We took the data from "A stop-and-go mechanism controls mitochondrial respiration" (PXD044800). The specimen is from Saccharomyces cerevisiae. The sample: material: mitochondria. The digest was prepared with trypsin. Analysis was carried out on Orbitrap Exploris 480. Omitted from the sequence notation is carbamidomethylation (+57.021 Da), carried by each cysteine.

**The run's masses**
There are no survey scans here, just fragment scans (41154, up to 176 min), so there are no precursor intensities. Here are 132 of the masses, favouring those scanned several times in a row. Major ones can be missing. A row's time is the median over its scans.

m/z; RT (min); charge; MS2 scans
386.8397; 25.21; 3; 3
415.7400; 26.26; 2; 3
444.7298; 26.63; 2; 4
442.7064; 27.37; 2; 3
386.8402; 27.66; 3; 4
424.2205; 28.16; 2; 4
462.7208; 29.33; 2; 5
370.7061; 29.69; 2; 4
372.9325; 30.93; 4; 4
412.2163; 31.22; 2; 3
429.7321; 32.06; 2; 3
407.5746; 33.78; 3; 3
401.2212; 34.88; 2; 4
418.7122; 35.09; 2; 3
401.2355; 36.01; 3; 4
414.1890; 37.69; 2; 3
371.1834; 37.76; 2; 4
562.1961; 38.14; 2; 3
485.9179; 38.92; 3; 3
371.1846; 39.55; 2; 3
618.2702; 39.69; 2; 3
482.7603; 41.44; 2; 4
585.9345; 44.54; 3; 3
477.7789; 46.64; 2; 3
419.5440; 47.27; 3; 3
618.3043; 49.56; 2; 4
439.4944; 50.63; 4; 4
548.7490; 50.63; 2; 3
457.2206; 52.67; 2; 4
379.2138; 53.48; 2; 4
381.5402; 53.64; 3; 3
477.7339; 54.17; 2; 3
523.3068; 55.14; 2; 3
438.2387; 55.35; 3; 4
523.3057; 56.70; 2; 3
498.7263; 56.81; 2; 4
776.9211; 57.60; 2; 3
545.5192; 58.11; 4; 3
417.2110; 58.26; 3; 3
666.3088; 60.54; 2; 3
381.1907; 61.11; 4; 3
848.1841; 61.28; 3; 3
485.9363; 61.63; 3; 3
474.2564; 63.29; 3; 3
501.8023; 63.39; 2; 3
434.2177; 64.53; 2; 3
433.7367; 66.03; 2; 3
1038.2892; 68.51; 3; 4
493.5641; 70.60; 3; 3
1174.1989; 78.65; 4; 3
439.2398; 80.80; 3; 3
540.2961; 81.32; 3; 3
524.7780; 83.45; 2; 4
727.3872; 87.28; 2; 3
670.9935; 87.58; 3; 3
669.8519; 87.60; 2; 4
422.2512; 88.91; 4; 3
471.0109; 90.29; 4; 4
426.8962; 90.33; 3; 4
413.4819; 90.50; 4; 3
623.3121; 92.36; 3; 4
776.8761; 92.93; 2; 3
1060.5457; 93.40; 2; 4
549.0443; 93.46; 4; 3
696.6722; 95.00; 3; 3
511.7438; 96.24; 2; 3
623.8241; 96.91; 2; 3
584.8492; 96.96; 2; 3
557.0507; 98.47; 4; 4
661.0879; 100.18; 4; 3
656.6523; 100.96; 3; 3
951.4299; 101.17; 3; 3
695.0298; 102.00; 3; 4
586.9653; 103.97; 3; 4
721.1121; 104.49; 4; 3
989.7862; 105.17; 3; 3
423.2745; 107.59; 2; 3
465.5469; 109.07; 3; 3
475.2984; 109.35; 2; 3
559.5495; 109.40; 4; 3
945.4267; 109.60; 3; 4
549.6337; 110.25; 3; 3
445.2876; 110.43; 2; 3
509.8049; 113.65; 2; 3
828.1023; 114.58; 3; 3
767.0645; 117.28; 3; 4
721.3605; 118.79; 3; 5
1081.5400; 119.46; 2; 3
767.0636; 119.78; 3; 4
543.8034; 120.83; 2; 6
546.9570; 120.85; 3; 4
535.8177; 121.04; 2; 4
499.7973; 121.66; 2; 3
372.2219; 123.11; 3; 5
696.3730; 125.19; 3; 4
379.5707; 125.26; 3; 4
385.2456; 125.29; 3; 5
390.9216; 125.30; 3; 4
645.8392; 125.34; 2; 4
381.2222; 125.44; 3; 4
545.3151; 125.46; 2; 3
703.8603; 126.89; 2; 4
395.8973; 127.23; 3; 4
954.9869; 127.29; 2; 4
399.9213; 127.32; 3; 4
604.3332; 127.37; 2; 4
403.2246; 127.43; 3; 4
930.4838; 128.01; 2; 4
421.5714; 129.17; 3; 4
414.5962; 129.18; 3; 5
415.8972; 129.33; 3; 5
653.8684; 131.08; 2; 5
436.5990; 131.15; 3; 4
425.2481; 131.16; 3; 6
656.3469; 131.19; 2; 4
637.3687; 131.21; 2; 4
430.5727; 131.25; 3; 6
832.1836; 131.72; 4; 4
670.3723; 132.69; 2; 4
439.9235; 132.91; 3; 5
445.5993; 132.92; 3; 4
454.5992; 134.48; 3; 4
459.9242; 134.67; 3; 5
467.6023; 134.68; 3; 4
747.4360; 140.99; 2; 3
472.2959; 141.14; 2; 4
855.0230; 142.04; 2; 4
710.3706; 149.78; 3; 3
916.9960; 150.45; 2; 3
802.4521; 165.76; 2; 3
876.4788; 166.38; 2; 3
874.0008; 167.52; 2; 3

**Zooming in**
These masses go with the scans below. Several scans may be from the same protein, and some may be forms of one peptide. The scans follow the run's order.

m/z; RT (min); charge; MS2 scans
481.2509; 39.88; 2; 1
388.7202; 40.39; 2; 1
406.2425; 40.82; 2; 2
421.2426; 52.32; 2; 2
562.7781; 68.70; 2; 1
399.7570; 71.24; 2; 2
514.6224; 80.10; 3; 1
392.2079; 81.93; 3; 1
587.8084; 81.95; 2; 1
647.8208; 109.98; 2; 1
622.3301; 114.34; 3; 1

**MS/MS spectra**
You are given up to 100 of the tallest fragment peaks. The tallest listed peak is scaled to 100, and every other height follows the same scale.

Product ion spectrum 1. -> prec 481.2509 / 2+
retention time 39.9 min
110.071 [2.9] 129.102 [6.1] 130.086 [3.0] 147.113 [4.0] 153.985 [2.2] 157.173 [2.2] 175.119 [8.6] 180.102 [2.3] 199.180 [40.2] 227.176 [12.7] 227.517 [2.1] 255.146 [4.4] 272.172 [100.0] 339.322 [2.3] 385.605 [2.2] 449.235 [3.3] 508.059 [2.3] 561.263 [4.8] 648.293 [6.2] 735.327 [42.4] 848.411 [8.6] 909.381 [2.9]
Proposed peptides:
- LLSSSSDPR (almost certain, 99%)
From: Mitochondrial 2-methylisocitrate lyase ICL2 (ICL2, Q12031)
Fragment matches:
175.119  y1
272.172  y2
561.263  y5
648.293  y6
735.327  y7
848.411  y8
227.176  b2
255.146  y2-NH3
199.180  a2

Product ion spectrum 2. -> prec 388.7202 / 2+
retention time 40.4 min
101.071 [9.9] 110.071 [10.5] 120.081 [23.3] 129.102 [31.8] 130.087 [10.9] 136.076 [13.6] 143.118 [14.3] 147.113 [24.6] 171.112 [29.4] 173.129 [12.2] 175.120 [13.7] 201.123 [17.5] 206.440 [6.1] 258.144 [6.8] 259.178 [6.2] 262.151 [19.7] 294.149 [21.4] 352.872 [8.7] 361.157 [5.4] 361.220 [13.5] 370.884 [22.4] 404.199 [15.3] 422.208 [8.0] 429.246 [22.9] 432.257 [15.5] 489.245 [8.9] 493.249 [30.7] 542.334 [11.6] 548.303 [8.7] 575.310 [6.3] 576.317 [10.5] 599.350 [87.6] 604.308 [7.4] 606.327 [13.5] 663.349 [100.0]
Proposed peptides:
- IGLAQM(+15.99)K (almost certain, 99%)
From: Mitochondrial import receptor subunit TOM70 (TOM70, P07213)
Fragment matches:
147.113  y1
294.149  y2
422.208  y3
493.249  y4
606.327  y5
663.349  y6
171.112  b2
129.102  y1-H2O
130.087  y1-NH3
404.199  y3-H2O
429.246  y4-CH4SO
542.334  y5-CH4SO
599.350  y6-CH4SO
143.118  a2
101.071  Imm-Q

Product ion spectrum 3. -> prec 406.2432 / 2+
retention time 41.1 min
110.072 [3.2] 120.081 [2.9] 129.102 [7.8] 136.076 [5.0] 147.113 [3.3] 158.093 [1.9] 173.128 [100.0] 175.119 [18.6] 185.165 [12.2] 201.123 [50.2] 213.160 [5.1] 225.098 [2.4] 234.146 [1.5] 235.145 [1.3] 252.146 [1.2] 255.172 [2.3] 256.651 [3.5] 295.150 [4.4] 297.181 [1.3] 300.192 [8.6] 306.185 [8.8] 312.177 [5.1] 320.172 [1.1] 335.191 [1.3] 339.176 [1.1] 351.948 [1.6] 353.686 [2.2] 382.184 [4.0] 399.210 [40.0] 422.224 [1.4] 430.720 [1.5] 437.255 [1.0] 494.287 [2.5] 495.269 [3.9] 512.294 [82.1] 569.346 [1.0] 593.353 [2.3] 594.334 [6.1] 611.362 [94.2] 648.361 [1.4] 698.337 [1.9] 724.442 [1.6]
Proposed peptides:
- SLVLSHR (almost certain, 99%)
From: Small ribosomal subunit protein mS29 (RSM23, Q01163)
Fragment matches:
175.119  y1
312.177  y2
399.210  y3
512.294  y4
256.651  y4(2+)
611.362  y5
306.185  y5(2+)
724.442  y6
201.123  b2
300.192  b3
158.093  y1-NH3
295.150  y2-NH3
382.184  y3-NH3
494.287  y4-H2O
495.269  y4-NH3
593.353  y5-H2O
594.334  y5-NH3
297.181  y5-H2O(2+)
173.128  a2
185.165  internal LV-CO
213.160  internal LV
225.098  internal SH
110.072  Imm-H

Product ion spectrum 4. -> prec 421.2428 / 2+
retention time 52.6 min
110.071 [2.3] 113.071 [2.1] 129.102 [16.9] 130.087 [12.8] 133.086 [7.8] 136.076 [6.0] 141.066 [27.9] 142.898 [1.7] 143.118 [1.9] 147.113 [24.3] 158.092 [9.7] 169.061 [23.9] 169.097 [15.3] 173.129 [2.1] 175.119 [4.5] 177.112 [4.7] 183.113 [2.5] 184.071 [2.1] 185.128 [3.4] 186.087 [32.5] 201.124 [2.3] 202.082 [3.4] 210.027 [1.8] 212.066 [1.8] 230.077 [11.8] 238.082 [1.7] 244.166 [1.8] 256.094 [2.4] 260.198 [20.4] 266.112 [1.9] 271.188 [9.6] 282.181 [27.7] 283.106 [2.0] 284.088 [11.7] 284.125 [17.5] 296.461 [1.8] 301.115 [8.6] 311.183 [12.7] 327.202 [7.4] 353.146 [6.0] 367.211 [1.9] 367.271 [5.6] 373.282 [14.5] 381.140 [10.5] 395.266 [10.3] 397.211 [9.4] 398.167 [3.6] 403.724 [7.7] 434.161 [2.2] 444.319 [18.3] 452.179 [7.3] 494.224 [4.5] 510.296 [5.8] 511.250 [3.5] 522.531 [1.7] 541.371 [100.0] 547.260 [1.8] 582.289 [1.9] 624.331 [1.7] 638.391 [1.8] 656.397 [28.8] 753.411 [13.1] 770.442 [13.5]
Proposed peptides:
- ANDPALLK (almost certain, 99%)
From: Small ribosomal subunit protein mS29 (RSM23, Q01163)
Fragment matches:
147.113  y1
260.198  y2
373.282  y3
444.319  y4
541.371  y5
271.188  y5(2+)
656.397  y6
770.442  y7
186.087  b2
301.115  b3
398.167  b4
582.289  b6
129.102  y1-H2O
130.087  y1-NH3
638.391  y6-H2O
753.411  y7-NH3
169.061  b2-NH3
283.106  b3-H2O
284.088  b3-NH3
381.140  b4-NH3
452.179  b5-NH3
158.092  a2
169.097  internal PA
185.128  internal AL
202.082  internal ND-CO
230.077  internal ND
282.181  internal PAL
284.125  internal DPA
395.266  internal PALL
397.211  internal DPAL

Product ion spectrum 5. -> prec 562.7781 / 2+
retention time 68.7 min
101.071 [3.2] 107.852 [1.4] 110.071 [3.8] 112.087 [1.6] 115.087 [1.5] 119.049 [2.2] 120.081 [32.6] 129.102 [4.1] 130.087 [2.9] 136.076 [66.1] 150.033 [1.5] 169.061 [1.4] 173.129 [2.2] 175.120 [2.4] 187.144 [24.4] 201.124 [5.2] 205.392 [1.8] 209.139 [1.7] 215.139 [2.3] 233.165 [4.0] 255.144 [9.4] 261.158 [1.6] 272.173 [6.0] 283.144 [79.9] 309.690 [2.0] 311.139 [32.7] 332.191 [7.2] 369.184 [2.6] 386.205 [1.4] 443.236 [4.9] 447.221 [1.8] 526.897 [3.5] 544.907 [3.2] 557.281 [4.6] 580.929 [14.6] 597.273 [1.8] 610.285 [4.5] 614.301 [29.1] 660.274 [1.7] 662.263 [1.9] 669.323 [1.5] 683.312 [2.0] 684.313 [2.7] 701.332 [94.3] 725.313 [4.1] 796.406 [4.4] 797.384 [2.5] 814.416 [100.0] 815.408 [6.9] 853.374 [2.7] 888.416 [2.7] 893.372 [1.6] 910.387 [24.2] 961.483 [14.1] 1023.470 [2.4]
Proposed peptides:
- YFLSGNGNPR (almost certain, 99%)
From: Small ribosomal subunit protein mS29 (RSM23, Q01163)
Fragment matches:
175.120  y1
272.173  y2
443.236  y4
557.281  y5
614.301  y6
701.332  y7
814.416  y8
961.483  y9
311.139  b2
853.374  b8
255.144  y2-NH3
369.184  y3-NH3
597.273  y6-NH3
684.313  y7-NH3
796.406  y8-H2O
797.384  y8-NH3
283.144  a2
173.129  internal LS-CO
201.124  internal LS
233.165  internal FL-CO
261.158  internal FL
112.087  Imm-R-NH3
120.081  Imm-F
136.076  Imm-Y

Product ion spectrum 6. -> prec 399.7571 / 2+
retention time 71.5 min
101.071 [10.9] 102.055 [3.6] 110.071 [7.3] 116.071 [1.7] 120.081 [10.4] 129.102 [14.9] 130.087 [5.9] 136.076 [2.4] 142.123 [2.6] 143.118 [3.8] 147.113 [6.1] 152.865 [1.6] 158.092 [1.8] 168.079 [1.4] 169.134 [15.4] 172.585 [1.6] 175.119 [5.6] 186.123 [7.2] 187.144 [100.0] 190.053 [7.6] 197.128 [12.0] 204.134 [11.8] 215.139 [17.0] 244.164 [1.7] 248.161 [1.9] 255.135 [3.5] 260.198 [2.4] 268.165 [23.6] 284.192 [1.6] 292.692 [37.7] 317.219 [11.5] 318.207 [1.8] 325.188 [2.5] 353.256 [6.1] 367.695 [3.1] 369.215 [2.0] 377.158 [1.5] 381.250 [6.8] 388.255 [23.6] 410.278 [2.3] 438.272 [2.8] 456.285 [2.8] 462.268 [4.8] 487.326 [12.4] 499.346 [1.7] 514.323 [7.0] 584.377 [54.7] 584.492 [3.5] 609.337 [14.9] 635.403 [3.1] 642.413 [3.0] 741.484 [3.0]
Proposed peptides:
- TLPVALGK (almost certain, 99%)
From: Small ribosomal subunit protein mS29 (RSM23, Q01163)
Fragment matches:
147.113  y1
204.134  y2
317.219  y3
388.255  y4
487.326  y5
244.164  y5(2+)
584.377  y6
292.692  y6(2+)
215.139  b2
129.102  y1-H2O
130.087  y1-NH3
186.123  y2-H2O
197.128  b2-H2O
187.144  a2
268.165  internal PVA
381.250  internal LPVA
438.272  internal PVALG

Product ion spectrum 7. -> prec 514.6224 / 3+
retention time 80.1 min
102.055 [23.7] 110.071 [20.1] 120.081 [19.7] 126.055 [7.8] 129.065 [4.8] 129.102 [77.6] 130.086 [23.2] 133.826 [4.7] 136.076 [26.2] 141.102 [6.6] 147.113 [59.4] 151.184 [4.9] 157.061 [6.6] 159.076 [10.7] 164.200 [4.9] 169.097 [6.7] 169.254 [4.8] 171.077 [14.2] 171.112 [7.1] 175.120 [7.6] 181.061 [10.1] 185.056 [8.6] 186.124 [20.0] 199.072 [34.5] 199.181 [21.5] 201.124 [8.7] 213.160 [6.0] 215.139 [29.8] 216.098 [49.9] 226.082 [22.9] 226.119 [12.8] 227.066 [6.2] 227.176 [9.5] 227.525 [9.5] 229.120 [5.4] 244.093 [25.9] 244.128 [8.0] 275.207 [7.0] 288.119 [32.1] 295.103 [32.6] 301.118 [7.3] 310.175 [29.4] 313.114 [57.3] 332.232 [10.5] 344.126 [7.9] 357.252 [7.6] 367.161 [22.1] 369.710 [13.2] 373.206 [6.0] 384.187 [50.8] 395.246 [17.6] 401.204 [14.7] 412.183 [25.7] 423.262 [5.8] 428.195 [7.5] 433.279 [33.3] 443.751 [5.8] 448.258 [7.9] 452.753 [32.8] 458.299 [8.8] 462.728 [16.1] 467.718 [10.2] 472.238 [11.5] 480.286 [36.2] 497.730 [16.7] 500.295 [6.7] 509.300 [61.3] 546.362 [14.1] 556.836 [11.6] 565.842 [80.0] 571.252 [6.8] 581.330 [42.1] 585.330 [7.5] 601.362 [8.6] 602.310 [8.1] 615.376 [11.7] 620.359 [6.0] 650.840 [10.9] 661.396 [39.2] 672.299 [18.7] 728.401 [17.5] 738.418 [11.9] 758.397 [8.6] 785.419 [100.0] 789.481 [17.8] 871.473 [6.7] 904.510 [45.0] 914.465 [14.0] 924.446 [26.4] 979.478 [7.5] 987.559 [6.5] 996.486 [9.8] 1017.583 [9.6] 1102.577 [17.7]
Proposed peptides:
- (-17.03)-QSNVLLDKDITGKK (almost certain, 99%)
From: Small ribosomal subunit protein mS29 (RSM23, Q01163)
Fragment matches:
147.113  y1
275.207  y2
332.232  y3
433.279  y4
546.362  y5
661.396  y6
789.481  y7
395.246  y7(2+)
904.510  y8
452.753  y8(2+)
1017.583  y9
509.300  y9(2+)
565.842  y10(2+)
615.376  y11(2+)
199.072  b2
313.114  b3
412.183  b4
996.486  b9
129.102  y1-H2O
130.086  y1-NH3
443.751  y8-H2O(2+)
500.295  y9-H2O(2+)
556.836  y10-H2O(2+)
181.061  b2-H2O
295.103  b3-H2O
979.478  b9-NH3
171.077  a2
384.187  a4
472.238  internal LDKD
Probably co-isolated: NEGFTGLYK (2+), giving b2 244.093, y2 310.175, y3 423.262, y5 581.330, y6 728.401, y7 785.419, y8 914.465

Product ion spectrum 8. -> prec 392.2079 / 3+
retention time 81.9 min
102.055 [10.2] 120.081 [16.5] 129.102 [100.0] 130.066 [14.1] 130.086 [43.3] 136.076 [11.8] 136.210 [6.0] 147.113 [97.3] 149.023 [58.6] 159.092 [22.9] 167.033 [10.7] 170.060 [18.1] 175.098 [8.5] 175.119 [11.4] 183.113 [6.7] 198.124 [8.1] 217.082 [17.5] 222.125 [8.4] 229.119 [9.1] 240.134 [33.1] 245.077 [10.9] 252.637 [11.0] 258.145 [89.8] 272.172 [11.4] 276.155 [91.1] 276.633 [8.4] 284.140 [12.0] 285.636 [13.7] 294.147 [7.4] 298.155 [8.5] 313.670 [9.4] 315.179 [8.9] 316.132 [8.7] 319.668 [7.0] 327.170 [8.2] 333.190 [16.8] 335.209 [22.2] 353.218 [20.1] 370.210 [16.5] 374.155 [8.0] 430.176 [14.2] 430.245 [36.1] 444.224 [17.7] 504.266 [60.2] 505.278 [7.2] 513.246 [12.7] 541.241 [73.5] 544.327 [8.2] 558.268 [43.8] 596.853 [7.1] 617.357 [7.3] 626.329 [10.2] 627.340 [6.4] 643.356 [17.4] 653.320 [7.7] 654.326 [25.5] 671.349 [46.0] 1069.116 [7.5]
Proposed peptides:
- KWENLIDEK (almost certain, 99%)
From: Small ribosomal subunit protein mS29 (RSM23, Q01163)
Fragment matches:
147.113  y1
276.155  y2
504.266  y4
252.637  y4(2+)
315.179  b2
444.224  b3
558.268  b4
671.349  b5
129.102  y1-H2O
130.086  y1-NH3
258.145  y2-H2O
130.066  y2-NH3(2+)
374.155  y3-NH3
298.155  b2-NH3
541.241  b4-NH3
654.326  b5-NH3
327.170  b5-H2O(2+)
643.356  a5
217.082  internal DE-CO
229.119  internal ID
245.077  internal DE
316.132  internal WE
102.055  Imm-E
159.092  Imm-W

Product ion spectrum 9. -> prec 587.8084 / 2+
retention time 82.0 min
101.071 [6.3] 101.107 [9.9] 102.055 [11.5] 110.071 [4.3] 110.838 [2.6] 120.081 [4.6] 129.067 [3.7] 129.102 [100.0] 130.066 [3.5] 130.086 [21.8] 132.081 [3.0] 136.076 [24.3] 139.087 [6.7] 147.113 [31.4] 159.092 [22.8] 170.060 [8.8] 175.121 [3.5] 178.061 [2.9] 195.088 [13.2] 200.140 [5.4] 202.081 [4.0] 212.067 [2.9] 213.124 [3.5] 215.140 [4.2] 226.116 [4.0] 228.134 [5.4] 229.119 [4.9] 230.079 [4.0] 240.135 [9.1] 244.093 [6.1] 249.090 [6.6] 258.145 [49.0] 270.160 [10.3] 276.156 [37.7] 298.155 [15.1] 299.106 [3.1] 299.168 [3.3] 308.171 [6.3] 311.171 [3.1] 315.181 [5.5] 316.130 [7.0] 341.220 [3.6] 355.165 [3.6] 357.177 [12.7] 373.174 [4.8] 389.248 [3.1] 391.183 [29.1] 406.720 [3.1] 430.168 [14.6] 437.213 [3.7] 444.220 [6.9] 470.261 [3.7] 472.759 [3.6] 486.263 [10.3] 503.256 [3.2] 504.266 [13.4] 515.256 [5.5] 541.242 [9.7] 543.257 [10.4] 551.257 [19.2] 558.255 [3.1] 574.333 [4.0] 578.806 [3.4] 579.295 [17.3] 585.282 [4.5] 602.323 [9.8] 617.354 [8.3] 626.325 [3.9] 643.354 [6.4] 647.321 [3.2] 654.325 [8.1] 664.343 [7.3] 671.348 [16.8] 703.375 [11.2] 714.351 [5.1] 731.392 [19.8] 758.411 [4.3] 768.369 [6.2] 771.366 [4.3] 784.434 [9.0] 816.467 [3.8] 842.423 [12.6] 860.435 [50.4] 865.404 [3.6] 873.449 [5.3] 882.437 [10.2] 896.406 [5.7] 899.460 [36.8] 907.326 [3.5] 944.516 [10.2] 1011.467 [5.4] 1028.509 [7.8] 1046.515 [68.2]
The same neutral mass as scan 8, in a different charge state and at about the same time. The peaks in common include that scan's b2, b3, b5, y1, y2 and y4.
Proposed peptides:
- KWENLIDEK (almost certain, 99%)
From: Small ribosomal subunit protein mS29 (RSM23, Q01163)
Fragment matches:
147.113  y1
276.156  y2
391.183  y3
504.266  y4
617.354  y5
731.392  y6
860.435  y7
1046.515  y8
315.181  b2
444.220  b3
671.348  b5
784.434  b6
899.460  b7
1028.509  b8
129.102  y1-H2O
130.086  y1-NH3
258.145  y2-H2O
373.174  y3-H2O
842.423  y7-H2O
298.155  b2-NH3
541.242  b4-NH3
654.325  b5-NH3
882.437  b7-NH3
101.107  a1
643.354  a5
578.806  parent-H2O(2+)
579.295  parent-NH3(2+)
200.140  internal NL-CO
228.134  internal NL
229.119  internal ID
244.093  internal EN
316.130  internal WE
341.220  internal NLI
357.177  internal ENL
470.261  internal ENLI
543.257  internal WENL
102.055  Imm-E
159.092  Imm-W

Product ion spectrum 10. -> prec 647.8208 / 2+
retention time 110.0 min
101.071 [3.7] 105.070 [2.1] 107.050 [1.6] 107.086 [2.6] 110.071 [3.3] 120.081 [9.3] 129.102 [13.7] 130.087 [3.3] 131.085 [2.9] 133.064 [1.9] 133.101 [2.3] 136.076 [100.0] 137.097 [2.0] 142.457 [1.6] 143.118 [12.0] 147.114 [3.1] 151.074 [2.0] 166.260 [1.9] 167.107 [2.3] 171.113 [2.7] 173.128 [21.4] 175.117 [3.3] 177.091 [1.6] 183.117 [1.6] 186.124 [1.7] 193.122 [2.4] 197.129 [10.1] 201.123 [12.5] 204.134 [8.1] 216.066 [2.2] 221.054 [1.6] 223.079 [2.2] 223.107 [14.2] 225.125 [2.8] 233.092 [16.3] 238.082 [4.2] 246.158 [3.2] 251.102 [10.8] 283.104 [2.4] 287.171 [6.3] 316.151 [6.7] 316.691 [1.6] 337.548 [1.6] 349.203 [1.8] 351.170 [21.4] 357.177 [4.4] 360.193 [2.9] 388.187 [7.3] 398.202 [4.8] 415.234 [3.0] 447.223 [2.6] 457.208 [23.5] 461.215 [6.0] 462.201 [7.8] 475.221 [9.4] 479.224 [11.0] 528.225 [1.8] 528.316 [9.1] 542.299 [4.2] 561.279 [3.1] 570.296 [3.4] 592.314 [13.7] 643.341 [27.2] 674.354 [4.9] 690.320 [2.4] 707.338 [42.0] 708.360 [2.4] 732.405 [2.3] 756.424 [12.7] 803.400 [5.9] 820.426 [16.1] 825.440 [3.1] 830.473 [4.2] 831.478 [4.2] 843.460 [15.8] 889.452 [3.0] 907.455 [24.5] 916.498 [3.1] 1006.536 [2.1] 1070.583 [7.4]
Proposed peptides:
- (-17.03)-QIYSLDLQM(+15.99)GK (almost certain, 99%)
From: Small ribosomal subunit protein mS29 (RSM23, Q01163)
Fragment matches:
147.114  y1
204.134  y2
351.170  y3
479.224  y4
592.314  y5
707.338  y6
820.426  y7
907.455  y8
225.125  b2
388.187  b3
475.221  b4
129.102  y1-H2O
130.087  y1-NH3
186.124  y2-H2O
287.171  y3-CH4SO
461.215  y4-H2O
462.201  y4-NH3
528.316  y5-CH4SO
643.341  y6-CH4SO
690.320  y6-NH3
756.424  y7-CH4SO
803.400  y7-NH3
843.460  y8-CH4SO
889.452  y8-H2O
457.208  b4-H2O
570.296  b5-H2O
197.129  a2
360.193  a3
447.223  a4
173.128  internal SL-CO
201.123  internal SL
223.107  internal YS-CO
233.092  internal YS-H2O
251.102  internal YS
316.151  internal SLD
357.177  internal DLQ
101.071  Imm-Q
136.076  Imm-Y

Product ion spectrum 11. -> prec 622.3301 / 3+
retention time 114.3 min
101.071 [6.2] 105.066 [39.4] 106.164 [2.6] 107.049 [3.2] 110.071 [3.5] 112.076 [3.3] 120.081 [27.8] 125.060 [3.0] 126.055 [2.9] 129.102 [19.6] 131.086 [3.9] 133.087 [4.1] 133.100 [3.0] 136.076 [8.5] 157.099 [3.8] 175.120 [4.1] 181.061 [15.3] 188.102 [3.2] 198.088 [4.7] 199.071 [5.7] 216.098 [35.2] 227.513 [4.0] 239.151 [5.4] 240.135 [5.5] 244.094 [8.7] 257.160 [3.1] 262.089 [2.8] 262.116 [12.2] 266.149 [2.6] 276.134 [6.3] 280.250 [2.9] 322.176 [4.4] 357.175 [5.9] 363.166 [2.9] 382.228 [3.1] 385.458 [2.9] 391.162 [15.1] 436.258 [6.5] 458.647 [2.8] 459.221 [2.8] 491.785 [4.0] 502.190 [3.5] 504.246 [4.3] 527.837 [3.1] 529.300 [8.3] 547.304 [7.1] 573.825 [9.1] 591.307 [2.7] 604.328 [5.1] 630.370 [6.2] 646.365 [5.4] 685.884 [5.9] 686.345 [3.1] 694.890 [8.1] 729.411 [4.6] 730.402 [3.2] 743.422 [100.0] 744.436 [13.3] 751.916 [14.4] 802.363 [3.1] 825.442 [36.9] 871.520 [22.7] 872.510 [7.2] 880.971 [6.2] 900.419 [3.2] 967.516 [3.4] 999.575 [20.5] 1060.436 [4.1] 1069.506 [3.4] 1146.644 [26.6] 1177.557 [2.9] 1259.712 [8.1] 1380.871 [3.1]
Proposed peptides:
- SQFNELFQKPVCLVR (almost certain, 99%)
From: Small ribosomal subunit protein mS29 (RSM23, Q01163)
Fragment matches:
175.120  y1
547.304  y4
646.365  y5
743.422  y6
871.520  y7
436.258  y7(2+)
999.575  y8
1146.644  y9
573.825  y9(2+)
1259.712  y10
630.370  y10(2+)
694.890  y11(2+)
751.916  y12(2+)
825.442  y13(2+)
216.098  b2
363.166  b3
257.160  y2-NH3
491.785  y8-NH3(2+)
685.884  y11-H2O(2+)
880.971  y14-NH3(2+)
198.088  b2-H2O
199.071  b2-NH3
188.102  a2
244.094  internal NE
262.116  internal FN
276.134  internal QF
357.175  internal NEL
391.162  internal FNE
504.246  internal FNEL
101.071  Imm-Q
120.081  Imm-F

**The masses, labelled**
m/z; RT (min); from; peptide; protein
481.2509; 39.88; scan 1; LLSSSSDPR; ICL2
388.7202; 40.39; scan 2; IGLAQM(+15.99)K; TOM70
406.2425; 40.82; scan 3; SLVLSHR; RSM23
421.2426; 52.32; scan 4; ANDPALLK; RSM23
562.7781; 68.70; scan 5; YFLSGNGNPR; RSM23
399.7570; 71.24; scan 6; TLPVALGK; RSM23
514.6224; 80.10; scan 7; (-17.03)-QSNVLLDKDITGKK; RSM23
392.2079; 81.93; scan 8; KWENLIDEK; RSM23
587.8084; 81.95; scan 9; KWENLIDEK; RSM23
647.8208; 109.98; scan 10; (-17.03)-QIYSLDLQM(+15.99)GK; RSM23
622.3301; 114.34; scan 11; SQFNELFQKPVCLVR; RSM23

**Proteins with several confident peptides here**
- Scans 3, 4, 5, 6, 7, 8, 9, 10 and 11: 8 peptides of Small ribosomal subunit protein mS29 (RSM23, Q01163). These scans cover residues 113-127, 215-222, 312-322, 354-361, 408-439 and 444-450 of its 450 residues.